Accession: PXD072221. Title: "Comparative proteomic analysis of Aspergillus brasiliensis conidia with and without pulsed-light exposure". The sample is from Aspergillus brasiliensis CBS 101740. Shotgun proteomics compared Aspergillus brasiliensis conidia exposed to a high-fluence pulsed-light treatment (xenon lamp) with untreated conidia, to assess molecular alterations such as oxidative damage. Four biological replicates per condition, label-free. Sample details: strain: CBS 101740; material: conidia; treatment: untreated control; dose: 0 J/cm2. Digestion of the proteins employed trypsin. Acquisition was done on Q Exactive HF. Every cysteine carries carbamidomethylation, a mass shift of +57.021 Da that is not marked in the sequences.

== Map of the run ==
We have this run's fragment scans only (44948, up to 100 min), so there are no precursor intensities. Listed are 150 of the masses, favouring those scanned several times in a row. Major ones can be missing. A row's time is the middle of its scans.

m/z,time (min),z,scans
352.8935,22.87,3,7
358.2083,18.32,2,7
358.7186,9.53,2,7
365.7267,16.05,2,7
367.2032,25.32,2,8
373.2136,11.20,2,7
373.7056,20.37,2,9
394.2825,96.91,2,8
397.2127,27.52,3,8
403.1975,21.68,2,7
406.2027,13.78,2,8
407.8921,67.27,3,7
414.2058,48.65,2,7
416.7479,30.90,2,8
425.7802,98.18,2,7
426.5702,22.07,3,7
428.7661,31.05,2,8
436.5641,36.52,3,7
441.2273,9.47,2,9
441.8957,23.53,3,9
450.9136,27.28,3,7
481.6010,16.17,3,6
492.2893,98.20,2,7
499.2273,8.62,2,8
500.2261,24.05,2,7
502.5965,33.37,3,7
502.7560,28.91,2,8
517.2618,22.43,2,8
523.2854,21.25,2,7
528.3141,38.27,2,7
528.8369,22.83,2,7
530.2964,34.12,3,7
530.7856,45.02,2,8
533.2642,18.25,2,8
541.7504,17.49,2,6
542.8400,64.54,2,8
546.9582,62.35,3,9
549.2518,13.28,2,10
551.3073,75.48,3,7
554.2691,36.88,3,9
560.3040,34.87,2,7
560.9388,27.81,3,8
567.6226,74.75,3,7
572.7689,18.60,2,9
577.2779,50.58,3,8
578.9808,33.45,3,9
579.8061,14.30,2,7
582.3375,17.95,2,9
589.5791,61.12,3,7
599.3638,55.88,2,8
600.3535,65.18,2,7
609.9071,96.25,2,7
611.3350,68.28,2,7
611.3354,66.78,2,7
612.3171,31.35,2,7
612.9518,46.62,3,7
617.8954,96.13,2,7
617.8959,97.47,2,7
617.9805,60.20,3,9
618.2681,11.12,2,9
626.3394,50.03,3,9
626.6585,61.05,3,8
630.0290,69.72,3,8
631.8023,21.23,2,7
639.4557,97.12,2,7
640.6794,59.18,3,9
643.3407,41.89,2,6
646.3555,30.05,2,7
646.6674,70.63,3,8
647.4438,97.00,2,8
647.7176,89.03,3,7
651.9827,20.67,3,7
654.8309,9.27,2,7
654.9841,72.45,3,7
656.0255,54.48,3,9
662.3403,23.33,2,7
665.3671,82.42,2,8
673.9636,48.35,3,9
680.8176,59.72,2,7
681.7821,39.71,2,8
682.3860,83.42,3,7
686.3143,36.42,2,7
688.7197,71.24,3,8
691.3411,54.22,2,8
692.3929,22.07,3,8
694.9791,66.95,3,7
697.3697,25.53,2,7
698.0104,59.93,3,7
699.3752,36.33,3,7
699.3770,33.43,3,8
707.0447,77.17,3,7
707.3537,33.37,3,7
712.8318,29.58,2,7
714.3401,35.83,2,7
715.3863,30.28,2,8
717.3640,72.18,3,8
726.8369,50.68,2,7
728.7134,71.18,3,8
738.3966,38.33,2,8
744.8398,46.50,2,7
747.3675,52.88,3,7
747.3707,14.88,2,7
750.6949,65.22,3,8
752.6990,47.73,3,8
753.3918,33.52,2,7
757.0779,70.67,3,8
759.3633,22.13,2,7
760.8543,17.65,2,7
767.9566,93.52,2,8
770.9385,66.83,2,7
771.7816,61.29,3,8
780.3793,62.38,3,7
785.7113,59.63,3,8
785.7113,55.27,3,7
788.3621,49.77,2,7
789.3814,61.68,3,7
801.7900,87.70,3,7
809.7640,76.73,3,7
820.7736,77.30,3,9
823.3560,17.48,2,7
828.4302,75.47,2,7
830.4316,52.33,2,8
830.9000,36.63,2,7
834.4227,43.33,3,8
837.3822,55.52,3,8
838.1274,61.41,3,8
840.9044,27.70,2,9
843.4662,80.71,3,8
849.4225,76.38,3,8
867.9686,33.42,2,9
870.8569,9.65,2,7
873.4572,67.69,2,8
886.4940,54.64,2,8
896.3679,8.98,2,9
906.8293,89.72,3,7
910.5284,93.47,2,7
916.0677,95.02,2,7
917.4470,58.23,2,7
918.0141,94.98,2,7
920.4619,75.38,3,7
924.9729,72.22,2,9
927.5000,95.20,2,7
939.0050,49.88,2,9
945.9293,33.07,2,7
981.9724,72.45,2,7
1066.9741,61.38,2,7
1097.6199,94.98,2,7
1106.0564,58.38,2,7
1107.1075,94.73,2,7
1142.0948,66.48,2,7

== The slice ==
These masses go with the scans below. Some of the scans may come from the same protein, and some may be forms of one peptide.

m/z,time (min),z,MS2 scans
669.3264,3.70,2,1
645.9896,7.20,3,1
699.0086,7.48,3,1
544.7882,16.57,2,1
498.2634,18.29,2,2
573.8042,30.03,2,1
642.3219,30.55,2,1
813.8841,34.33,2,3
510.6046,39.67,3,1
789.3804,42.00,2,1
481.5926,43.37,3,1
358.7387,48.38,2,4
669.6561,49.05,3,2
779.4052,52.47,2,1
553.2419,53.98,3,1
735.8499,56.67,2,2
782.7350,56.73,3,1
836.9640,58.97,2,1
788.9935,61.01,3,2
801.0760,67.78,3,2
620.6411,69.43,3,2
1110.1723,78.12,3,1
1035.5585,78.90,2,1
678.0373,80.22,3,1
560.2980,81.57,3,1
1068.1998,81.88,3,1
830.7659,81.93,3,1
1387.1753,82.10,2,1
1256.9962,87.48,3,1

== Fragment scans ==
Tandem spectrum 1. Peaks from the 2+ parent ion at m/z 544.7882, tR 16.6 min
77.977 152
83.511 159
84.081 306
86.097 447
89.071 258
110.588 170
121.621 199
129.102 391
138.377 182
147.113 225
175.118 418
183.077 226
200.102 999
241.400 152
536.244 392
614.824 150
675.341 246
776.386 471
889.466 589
Best hit: AQLTSDVQAR (prob. 90%)
Fragment assignments:
m/z 86.097: immonium L/I
m/z 175.118: y1
m/z 183.077: b2-NH3
m/z 200.102: b2
m/z 675.341: y6
m/z 776.386: y7
m/z 889.466: y8

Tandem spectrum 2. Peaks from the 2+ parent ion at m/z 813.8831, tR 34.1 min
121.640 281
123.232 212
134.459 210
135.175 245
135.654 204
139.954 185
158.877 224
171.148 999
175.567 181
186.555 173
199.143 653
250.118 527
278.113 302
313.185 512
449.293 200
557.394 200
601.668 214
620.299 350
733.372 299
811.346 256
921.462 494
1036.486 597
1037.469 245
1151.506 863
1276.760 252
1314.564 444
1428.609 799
Best hit: VVNYDDSTLTENTR (prob. 99%)
Fragment assignments:
m/z 171.148: a2
m/z 199.143: b2
m/z 250.118: int. NY-CO
m/z 278.113: int. NY
m/z 313.185: b3
m/z 620.299: y5
m/z 733.372: y6
m/z 921.462: y8
m/z 1036.486: y9
m/z 1151.506: y10
m/z 1314.564: y11
m/z 1428.609: y12

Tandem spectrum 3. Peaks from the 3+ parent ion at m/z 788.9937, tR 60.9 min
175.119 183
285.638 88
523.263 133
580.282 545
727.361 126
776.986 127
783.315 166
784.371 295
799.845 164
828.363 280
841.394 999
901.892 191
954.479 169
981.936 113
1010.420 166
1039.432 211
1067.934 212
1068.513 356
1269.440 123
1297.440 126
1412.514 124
Best hit: unassigned

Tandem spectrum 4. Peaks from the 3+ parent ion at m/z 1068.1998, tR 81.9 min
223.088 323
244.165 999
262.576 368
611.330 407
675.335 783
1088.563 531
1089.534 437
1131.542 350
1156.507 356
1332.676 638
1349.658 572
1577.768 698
Best hit: AILDAIHDGSLNEVEYETYDVFNLHVPK selected as M+1 (prob. 60%)
Fragment assignments:
m/z 244.165: y2
m/z 675.335: b13++
m/z 1088.563: b11-H2O
m/z 1332.676: y11
m/z 1349.658: b13
m/z 1577.768: b15

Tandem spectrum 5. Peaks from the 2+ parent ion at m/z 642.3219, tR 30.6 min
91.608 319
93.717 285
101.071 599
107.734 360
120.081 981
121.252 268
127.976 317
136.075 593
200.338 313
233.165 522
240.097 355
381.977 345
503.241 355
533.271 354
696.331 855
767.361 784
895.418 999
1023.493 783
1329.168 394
Best hit: LFQQAYEQTR (prob. 99%)
Fragment assignments:
m/z 101.071: immonium Q
m/z 120.081: immonium F
m/z 136.075: immonium Y
m/z 233.165: a2
m/z 503.241: y8-H2O++
m/z 533.271: y4
m/z 696.331: y5
m/z 767.361: y6
m/z 895.418: y7
m/z 1023.493: y8

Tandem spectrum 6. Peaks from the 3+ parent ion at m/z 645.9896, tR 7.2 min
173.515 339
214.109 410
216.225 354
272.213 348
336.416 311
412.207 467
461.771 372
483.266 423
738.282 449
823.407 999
Best hit: AAADAAKEGEAKPNEPGPGR (prob. 60%)
Fragment assignments:
m/z 412.207: y8++
m/z 483.266: y5
m/z 823.407: y8

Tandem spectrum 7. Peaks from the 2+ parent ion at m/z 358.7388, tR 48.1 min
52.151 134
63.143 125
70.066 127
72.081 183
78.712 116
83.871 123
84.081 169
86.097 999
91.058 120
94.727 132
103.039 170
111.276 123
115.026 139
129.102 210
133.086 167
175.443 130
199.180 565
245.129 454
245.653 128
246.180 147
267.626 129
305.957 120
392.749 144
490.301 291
Best hit: unidentified

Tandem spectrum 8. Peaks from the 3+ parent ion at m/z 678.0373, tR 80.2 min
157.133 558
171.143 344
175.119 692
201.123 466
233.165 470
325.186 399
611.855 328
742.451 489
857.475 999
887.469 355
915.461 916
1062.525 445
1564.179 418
Best hit: ALQRPDSFFIDLNLGGLR (prob. 90%)
Fragment assignments:
m/z 157.133: a2
m/z 175.119: y1
m/z 742.451: y7
m/z 857.475: y8
m/z 887.469: a8
m/z 915.461: b8
m/z 1062.525: b9

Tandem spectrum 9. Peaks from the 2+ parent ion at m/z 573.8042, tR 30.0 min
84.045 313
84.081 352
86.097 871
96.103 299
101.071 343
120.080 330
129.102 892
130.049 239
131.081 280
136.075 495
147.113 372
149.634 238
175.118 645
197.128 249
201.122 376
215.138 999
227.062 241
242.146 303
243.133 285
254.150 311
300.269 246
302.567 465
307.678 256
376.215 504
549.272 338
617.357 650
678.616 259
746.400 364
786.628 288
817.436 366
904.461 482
Best hit: ELSAELQGATK (prob. 99%)
Fragment assignments:
m/z 84.045: immonium E-H2O
m/z 84.081: immonium K-NH3
m/z 86.097: immonium L/I
m/z 101.071: immonium Q
m/z 129.102: y1-H2O
m/z 147.113: y1
m/z 215.138: a2
m/z 243.133: b2
m/z 376.215: y4
m/z 617.357: y6
m/z 746.400: y7
m/z 817.436: y8
m/z 904.461: y9

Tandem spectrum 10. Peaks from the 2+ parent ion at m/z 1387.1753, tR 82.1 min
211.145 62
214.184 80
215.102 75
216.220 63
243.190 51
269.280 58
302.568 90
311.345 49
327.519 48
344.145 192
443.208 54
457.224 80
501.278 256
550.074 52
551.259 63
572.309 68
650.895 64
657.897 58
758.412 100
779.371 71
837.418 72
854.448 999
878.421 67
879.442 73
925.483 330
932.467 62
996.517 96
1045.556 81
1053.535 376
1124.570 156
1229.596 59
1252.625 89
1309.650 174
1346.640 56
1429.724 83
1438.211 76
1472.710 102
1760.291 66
Best hit: VDVALPSATQN(+0.98)EVSGEEAQALINAGCK selected as M+1 (prob. 20%); else VDVALPSATQNEVSGEEAQALINAGCK selected as M+2 (prob. 10%)
A deamidated peptide is hard to tell from a heavier isotope of the unmodified one.
Fragment assignments (best match):
m/z 215.102: b2
m/z 344.145: int. N(+0.98)EV
m/z 854.448: b9
m/z 1045.556: y10

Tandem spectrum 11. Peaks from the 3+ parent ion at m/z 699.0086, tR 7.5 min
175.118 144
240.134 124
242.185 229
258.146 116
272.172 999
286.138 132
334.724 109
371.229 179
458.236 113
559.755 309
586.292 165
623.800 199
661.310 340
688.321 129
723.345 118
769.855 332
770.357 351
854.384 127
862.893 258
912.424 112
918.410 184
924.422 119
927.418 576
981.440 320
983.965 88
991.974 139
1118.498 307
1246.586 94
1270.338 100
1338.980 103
Best hit: IKEWYEKHGNSHQGEPR (prob. 99%)
Fragment assignments:
m/z 175.118: y1
m/z 242.185: b2
m/z 272.172: y2
m/z 371.229: b3
m/z 458.236: y4
m/z 559.755: y10++
m/z 586.292: y5
m/z 623.800: y11++
m/z 661.310: y16+++
m/z 688.321: y12++
m/z 723.345: y6
m/z 769.855: y13++
m/z 770.357: y13++ 13C
m/z 854.384: y14-NH3++
m/z 862.893: y14++
m/z 912.424: b15++
m/z 918.410: y15-H2O++
m/z 924.422: y8
m/z 927.418: y15++
m/z 981.440: y9
m/z 1118.498: y10
m/z 1246.586: y11

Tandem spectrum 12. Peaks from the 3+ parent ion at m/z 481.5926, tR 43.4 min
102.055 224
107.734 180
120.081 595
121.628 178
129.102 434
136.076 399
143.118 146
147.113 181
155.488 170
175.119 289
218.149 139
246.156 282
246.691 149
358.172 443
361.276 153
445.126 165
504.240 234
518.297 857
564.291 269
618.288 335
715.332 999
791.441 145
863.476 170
Best hit: KIEFPLPNEEAR (prob. 99%)
Fragment assignments:
m/z 102.055: immonium E
m/z 120.081: immonium F
m/z 175.119: y1
m/z 246.156: y2
m/z 358.172: y6++
m/z 504.240: y4
m/z 518.297: b4
m/z 618.288: y5
m/z 715.332: y6

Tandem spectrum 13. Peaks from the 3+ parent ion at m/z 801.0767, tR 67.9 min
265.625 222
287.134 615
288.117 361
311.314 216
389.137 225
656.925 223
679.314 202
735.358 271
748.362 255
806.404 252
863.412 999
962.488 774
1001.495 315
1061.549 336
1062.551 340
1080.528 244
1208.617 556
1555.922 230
Best hit: TGQLQQYNFIFVVGASEKESR (prob. 90%)
Fragment assignments:
m/z 287.134: b3
m/z 288.117: int. ASE
m/z 735.358: y6
m/z 806.404: y7
m/z 863.412: y8
m/z 962.488: y9
m/z 1001.495: y17++
m/z 1061.549: y10
m/z 1062.551: y10 13C
m/z 1080.528: b9
m/z 1208.617: y11

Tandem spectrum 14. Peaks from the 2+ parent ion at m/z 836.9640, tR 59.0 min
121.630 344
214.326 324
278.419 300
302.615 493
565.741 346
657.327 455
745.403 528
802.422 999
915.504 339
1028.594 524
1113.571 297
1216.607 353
Best hit: LDSTQVLIGPGIETTK selected as M+1 (prob. 90%)
Fragment assignments:
m/z 745.403: y7
m/z 802.422: y8
m/z 915.504: y9
m/z 1028.594: y10

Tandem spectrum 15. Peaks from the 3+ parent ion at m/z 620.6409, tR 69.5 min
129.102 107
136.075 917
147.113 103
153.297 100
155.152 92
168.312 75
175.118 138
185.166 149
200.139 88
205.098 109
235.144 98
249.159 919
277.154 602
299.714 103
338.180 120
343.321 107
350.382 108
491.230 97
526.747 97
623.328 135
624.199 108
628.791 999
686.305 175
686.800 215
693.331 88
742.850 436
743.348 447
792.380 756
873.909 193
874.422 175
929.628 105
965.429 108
Best hit: IYVIDGFAGWDERYR (prob. 99%)
Fragment assignments:
m/z 136.075: immonium Y
m/z 175.118: y1
m/z 205.098: int. GF
m/z 249.159: a2
m/z 277.154: b2
m/z 338.180: y2
m/z 491.230: y7++
m/z 526.747: y8++
m/z 623.328: y4
m/z 628.791: y10++
m/z 686.305: y11++
m/z 742.850: y12++
m/z 743.348: y12++ 13C
m/z 792.380: y13++
m/z 873.909: y14++

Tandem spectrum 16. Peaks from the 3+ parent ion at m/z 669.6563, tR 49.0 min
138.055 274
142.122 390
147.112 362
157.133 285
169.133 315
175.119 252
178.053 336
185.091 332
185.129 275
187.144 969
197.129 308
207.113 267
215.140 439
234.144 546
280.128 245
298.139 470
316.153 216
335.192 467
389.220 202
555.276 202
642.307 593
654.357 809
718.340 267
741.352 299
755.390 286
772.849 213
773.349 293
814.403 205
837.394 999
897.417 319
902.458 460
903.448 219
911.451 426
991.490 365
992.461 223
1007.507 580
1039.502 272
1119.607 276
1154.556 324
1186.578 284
Best hit: LTTEQTM(+15.99)FHFISGYTSK (prob. 99%)
Fragment assignments:
m/z 147.112: y1
m/z 187.144: a2
m/z 197.129: b2-H2O
m/z 215.140: b2
m/z 234.144: y2
m/z 335.192: y3
m/z 555.276: y5
m/z 642.307: y6
m/z 755.390: y7
m/z 773.349: y13-NH3++
m/z 902.458: y8
m/z 1186.578: y10

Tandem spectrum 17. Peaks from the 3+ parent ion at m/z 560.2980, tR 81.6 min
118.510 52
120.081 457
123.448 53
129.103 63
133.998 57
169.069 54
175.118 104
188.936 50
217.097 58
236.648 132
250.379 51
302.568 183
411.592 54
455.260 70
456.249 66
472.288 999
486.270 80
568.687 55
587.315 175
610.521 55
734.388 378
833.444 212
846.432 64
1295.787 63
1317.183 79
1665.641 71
Best hit: FGSVLENVVFDPISR (prob. 90%)
Fragment assignments:
m/z 120.081: immonium F
m/z 175.118: y1
m/z 236.648: y4++
m/z 455.260: y4-NH3
m/z 472.288: y4
m/z 486.270: b5-H2O
m/z 587.315: y5
m/z 734.388: y6
m/z 833.444: y7
m/z 846.432: b8

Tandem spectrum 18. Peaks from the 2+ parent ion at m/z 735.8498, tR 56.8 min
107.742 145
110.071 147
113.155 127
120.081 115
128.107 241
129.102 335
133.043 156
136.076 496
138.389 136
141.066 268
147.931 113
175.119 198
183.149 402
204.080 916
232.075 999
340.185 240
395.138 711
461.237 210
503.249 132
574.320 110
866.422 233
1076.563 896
Best hit: CAYPIEYIENAK (prob. 90%)
Fragment assignments:
m/z 129.102: y1-H2O
m/z 133.043: a1
m/z 136.076: immonium Y
m/z 204.080: a2
m/z 232.075: b2
m/z 340.185: int. PIE
m/z 395.138: b3
m/z 461.237: y4
m/z 503.249: int. YPIE
m/z 574.320: y5
m/z 866.422: y7
m/z 1076.563: y9

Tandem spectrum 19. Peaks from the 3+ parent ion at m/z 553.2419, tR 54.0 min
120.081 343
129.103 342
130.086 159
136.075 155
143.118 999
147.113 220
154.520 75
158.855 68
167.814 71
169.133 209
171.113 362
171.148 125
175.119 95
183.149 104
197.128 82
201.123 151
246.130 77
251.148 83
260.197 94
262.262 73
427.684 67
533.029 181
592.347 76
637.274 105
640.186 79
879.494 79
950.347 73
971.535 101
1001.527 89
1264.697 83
Best hit: no peptide assigned

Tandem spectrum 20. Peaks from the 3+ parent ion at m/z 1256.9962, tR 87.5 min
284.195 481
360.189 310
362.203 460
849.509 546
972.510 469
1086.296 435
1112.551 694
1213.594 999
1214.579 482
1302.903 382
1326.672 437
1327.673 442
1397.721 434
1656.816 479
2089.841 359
Best hit: VAIIANPAVPALYEDALVYETGTAITSSGALTAYSGAK (prob. 60%)
Fragment assignments:
m/z 284.195: b3
m/z 362.203: y4
m/z 849.509: b9
m/z 1112.551: y12
m/z 1213.594: y13
m/z 1326.672: y14
m/z 1327.673: y14 13C
m/z 1397.721: y15
m/z 1656.816: y18

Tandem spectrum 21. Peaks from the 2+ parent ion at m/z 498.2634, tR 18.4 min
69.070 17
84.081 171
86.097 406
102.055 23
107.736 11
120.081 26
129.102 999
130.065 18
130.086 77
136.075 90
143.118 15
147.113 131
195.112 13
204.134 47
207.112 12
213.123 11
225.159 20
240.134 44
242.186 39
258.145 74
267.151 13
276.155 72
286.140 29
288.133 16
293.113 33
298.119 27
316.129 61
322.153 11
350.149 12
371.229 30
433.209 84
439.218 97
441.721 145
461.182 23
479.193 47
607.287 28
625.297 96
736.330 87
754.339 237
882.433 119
Best hit: IKEWYEK (prob. 99%)
Fragment assignments:
m/z 84.081: immonium K-NH3
m/z 86.097: immonium L/I
m/z 102.055: immonium E
m/z 129.102: y1-H2O
m/z 130.086: y1-NH3
m/z 136.075: immonium Y
m/z 147.113: y1
m/z 225.159: b2-NH3
m/z 242.186: b2
m/z 258.145: y2-H2O
m/z 276.155: y2
m/z 288.133: int. EW-CO
m/z 293.113: int. YE
m/z 298.119: int. EW-H2O
m/z 316.129: int. EW
m/z 322.153: int. WY-CO
m/z 350.149: int. WY
m/z 371.229: b3
m/z 433.209: y6-NH3++
m/z 439.218: y3
m/z 441.721: y6++
m/z 461.182: int. EWY-H2O
m/z 479.193: int. EWY
m/z 607.287: y4-H2O
m/z 625.297: y4
m/z 736.330: y5-H2O
m/z 754.339: y5
m/z 882.433: y6

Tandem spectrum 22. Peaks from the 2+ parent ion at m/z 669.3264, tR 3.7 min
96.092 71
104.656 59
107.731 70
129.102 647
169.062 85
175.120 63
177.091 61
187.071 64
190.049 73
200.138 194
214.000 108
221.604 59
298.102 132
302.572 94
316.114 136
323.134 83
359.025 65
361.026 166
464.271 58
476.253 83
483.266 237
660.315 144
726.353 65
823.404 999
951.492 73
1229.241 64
Best hit: EGEAKPNEPGPGR (prob. 99%)
Fragment assignments:
m/z 169.062: b2-H2O
m/z 175.120: y1
m/z 187.071: b2
m/z 200.138: int. AK
m/z 298.102: b3-H2O
m/z 316.114: b3
m/z 476.253: y9++
m/z 483.266: y5
m/z 660.315: precursor-H2O++
m/z 823.404: y8
m/z 951.492: y9

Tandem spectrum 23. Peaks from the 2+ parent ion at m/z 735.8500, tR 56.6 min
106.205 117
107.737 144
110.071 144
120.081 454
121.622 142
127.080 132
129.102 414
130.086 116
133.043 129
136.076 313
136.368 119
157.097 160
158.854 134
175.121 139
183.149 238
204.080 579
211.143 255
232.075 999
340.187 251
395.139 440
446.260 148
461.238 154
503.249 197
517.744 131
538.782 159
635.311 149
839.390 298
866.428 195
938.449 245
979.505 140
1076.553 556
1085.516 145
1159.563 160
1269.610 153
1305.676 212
Same precursor as scan 18 and at about the same time. Recurring here: scan 18's b2, b3, y4, y7 and y9.
Best hit: CAYPIEYIENAK (prob. 90%)
Fragment assignments:
m/z 129.102: y1-H2O
m/z 130.086: y1-NH3
m/z 133.043: a1
m/z 136.076: immonium Y
m/z 183.149: int. PI-CO
m/z 204.080: a2
m/z 211.143: int. PI
m/z 232.075: b2
m/z 340.187: int. PIE
m/z 395.139: b3
m/z 461.238: y4
m/z 503.249: int. YPIE
m/z 538.782: y9++
m/z 866.428: y7
m/z 979.505: y8
m/z 1076.553: y9

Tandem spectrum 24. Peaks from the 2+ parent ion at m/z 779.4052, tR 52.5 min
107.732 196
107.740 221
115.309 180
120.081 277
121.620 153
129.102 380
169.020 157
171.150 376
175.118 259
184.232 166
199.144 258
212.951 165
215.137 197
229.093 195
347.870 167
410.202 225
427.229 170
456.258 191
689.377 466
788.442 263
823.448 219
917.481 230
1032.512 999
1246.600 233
Best hit: VVNNVDEVCGIIAR (prob. 99%)
Fragment assignments:
m/z 171.150: a2
m/z 175.118: y1
m/z 199.144: b2
m/z 229.093: int. NN
m/z 410.202: b4-NH3
m/z 427.229: b4
m/z 689.377: y6
m/z 788.442: y7
m/z 917.481: y8
m/z 1032.512: y9

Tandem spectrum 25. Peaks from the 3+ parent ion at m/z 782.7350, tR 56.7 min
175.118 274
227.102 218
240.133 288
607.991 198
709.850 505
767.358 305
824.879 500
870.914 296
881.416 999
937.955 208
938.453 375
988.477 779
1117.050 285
Best hit: IGSLTLIDDVNTGASENSDLRR (prob. 90%)
Fragment assignments:
m/z 175.118: y1
m/z 240.133: b3-H2O
m/z 709.850: y13++
m/z 767.358: y14++
m/z 824.879: y15++
m/z 881.416: y16++
m/z 937.955: y17++
m/z 938.453: y17++ 13C
m/z 988.477: y18++
m/z 1117.050: y21++

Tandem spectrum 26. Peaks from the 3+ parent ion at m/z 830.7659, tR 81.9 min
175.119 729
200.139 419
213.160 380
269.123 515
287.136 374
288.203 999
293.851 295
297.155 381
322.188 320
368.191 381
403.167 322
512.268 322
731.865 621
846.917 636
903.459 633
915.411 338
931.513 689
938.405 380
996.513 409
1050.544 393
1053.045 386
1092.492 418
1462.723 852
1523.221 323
Best hit: AGASVISVLTEPEWFKGSIDDLR (prob. 90%)
Fragment assignments:
m/z 175.119: y1
m/z 213.160: int. VI
m/z 269.123: b4-H2O
m/z 287.136: b4
m/z 288.203: y2
m/z 368.191: b5-H2O
m/z 731.865: y12++
m/z 846.917: y14++
m/z 903.459: y15++
m/z 996.513: y17++
m/z 1050.544: y9
m/z 1053.045: y18++
m/z 1462.723: y12

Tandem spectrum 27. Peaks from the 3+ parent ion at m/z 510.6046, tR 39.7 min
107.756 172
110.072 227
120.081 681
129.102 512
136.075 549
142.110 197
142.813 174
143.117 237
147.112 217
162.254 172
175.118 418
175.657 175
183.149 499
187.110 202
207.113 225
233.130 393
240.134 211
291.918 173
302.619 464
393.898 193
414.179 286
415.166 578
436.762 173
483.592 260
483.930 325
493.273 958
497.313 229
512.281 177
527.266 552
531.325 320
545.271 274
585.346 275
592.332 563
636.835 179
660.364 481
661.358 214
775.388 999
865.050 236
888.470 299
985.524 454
Best hit: QGVM(+15.99)IPLDEVREK (prob. 99%)
Fragment assignments:
m/z 129.102: y1-H2O
m/z 147.112: y1
m/z 414.179: b4-H2O
m/z 415.166: b4-NH3
m/z 527.266: b5-H2O
m/z 531.325: y4
m/z 545.271: b5
m/z 660.364: y5
m/z 775.388: y6
m/z 888.470: y7
m/z 985.524: y8

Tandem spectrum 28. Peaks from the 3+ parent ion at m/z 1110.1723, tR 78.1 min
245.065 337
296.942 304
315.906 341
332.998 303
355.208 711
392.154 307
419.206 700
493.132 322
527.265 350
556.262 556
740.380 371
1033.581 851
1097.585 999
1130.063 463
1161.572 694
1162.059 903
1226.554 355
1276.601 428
Best hit: M(+15.99)AGTEDGVTEPQATFSSCFAQPFLALHPM(+15.99)R (prob. 60%)
Fragment assignments:
m/z 355.208: y3-CH4SO
m/z 419.206: y3
m/z 556.262: y4
m/z 740.380: y6
m/z 1033.581: y9-CH4SO
m/z 1097.585: y9
m/z 1161.572: y20++
m/z 1276.601: y22++

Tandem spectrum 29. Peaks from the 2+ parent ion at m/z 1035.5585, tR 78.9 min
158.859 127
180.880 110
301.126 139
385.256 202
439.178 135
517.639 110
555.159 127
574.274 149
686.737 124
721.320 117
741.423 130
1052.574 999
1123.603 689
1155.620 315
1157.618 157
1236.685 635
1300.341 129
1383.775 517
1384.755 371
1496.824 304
Best hit: IAM(+15.99)GGQLFLAPVDVEQPLR (prob. 90%)
Fragment assignments:
m/z 385.256: y3
m/z 574.274: b6
m/z 741.423: y6
m/z 1052.574: y9
m/z 1123.603: y10
m/z 1236.685: y11
m/z 1383.775: y12
m/z 1496.824: y13

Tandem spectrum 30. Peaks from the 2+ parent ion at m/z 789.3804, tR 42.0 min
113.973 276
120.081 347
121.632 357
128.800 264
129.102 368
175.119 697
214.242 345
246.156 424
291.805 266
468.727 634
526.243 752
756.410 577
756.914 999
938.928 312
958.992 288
Best hit: not identified

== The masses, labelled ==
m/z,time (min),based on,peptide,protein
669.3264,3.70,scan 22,EGEAKPNEPGPGR,"Probable threonine--tRNA ligase, cytoplasmic (A0A1L9USN9)"
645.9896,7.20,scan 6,AAADAAKEGEAKPNEPGPGR (uncertain),"Probable threonine--tRNA ligase, cytoplasmic (A0A1L9USN9), if the peptide is right"
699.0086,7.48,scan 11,IKEWYEKHGNSHQGEPR,"KRT10 of Homo sapiens (or a close relative), a contaminant"
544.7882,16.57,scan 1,AQLTSDVQAR,Vacuolar protein sorting-associated protein (A0A1L9UHF8)
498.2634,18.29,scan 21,IKEWYEK,"KRT10 of Homo sapiens (or a close relative), a contaminant"
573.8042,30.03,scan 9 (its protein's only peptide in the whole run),ELSAELQGATK,Carrier domain-containing protein (A0A1L9UYY9) (rests on one peptide)
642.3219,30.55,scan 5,LFQQAYEQTR,S-adenosyl-L-methionine-dependent methyltransferase (A0A1L9V227)
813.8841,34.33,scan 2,VVNYDDSTLTENTR,Phosphoenolpyruvate carboxykinase (ATP) (A0A1L9V113)
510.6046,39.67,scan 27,QGVM(+15.99)IPLDEVREK,"Probable threonine--tRNA ligase, cytoplasmic (A0A1L9USN9)"
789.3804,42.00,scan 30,unknown,-
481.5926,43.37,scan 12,KIEFPLPNEEAR,26S proteasome regulatory subunit 6A (A0A1L9UG72)
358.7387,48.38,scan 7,unknown,-
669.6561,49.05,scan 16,LTTEQTM(+15.99)FHFISGYTSK,Phosphoenolpyruvate carboxykinase (ATP) (A0A1L9V113)
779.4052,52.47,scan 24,VVNNVDEVCGIIAR,Annexin (A0A1L9UX60)
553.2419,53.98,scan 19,unknown,-
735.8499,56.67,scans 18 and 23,CAYPIEYIENAK,Phosphoenolpyruvate carboxykinase (ATP) (A0A1L9V113)
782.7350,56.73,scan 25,IGSLTLIDDVNTGASENSDLRR,Vacuolar protein sorting-associated protein (A0A1L9UHF8)
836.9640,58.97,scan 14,LDSTQVLIGPGIETTK selected as M+1,Vacuolar protein sorting-associated protein (A0A1L9UHF8)
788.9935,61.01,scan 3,unknown,-
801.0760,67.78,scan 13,TGQLQQYNFIFVVGASEKESR,"Probable threonine--tRNA ligase, cytoplasmic (A0A1L9USN9)"
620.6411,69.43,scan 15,IYVIDGFAGWDERYR,Phosphoenolpyruvate carboxykinase (ATP) (A0A1L9V113)
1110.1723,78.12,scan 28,M(+15.99)AGTEDGVTEPQATFSSCFAQPFLALHPM(+15.99)R (uncertain),"Phosphoenolpyruvate carboxykinase (ATP) (A0A1L9V113), if the peptide is right"
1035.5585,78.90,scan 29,IAM(+15.99)GGQLFLAPVDVEQPLR,S-adenosyl-L-methionine-dependent methyltransferase (A0A1L9V227)
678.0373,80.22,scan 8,ALQRPDSFFIDLNLGGLR,Vacuolar protein sorting-associated protein (A0A1L9UHF8)
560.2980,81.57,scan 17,FGSVLENVVFDPISR,Phosphoenolpyruvate carboxykinase (ATP) (A0A1L9V113)
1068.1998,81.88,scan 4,AILDAIHDGSLNEVEYETYDVFNLHVPK selected as M+1 (uncertain),"Phosphoenolpyruvate carboxykinase (ATP) (A0A1L9V113), if the peptide is right"
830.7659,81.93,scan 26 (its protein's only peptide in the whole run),AGASVISVLTEPEWFKGSIDDLR,Multifunctional tryptophan biosynthesis protein (A0A1L9UPJ7) (rests on one peptide)
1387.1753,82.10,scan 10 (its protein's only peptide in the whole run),VDVALPSATQN(+0.98)EVSGEEAQALINAGCK selected as M+1 (only a guess),"Glutamate dehydrogenase (A0A1L9UIB8), if the peptide is right (rests on one peptide)"
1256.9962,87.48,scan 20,VAIIANPAVPALYEDALVYETGTAITSSGALTAYSGAK (uncertain),"Phosphoenolpyruvate carboxykinase (ATP) (A0A1L9V113), if the peptide is right"

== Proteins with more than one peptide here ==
- Scans 1, 8, 14 and 25: 4 peptides of Vacuolar protein sorting-associated protein (ASPBRDRAFT_196577, A0A1L9UHF8). These scans cover residues 516-533, 742-767 and 1111-1132 of its 3169 residues.
- Scans 2, 15, 16, 17, 18 and 23: 5 peptides of Phosphoenolpyruvate carboxykinase (ATP) (ASPBRDRAFT_166695, A0A1L9V113). These scans cover residues 172-186, 360-400 and 429-445 of its 600 residues. Scans 4, 20 and 28 may belong here too.
- Scans 5 and 29: 2 peptides of S-adenosyl-L-methionine-dependent methyltransferase (ASPBRDRAFT_37182, A0A1L9V227). These scans cover residues 92-110 and 187-196 of its 341 residues.
- Scans 11 and 21: 2 peptides of Keratin, type I cytoskeletal 10 (KRT10, P13645, Homo sapiens), a common contaminant. These scans cover residues 178-194 of its 584 residues.
- Scans 13, 22 and 27: 3 peptides of Probable threonine--tRNA ligase, cytoplasmic (ASPBRDRAFT_171794, A0A1L9USN9). These scans cover residues 566-578, 658-678 and 693-705 of its 719 residues. Scan 6 may belong here too.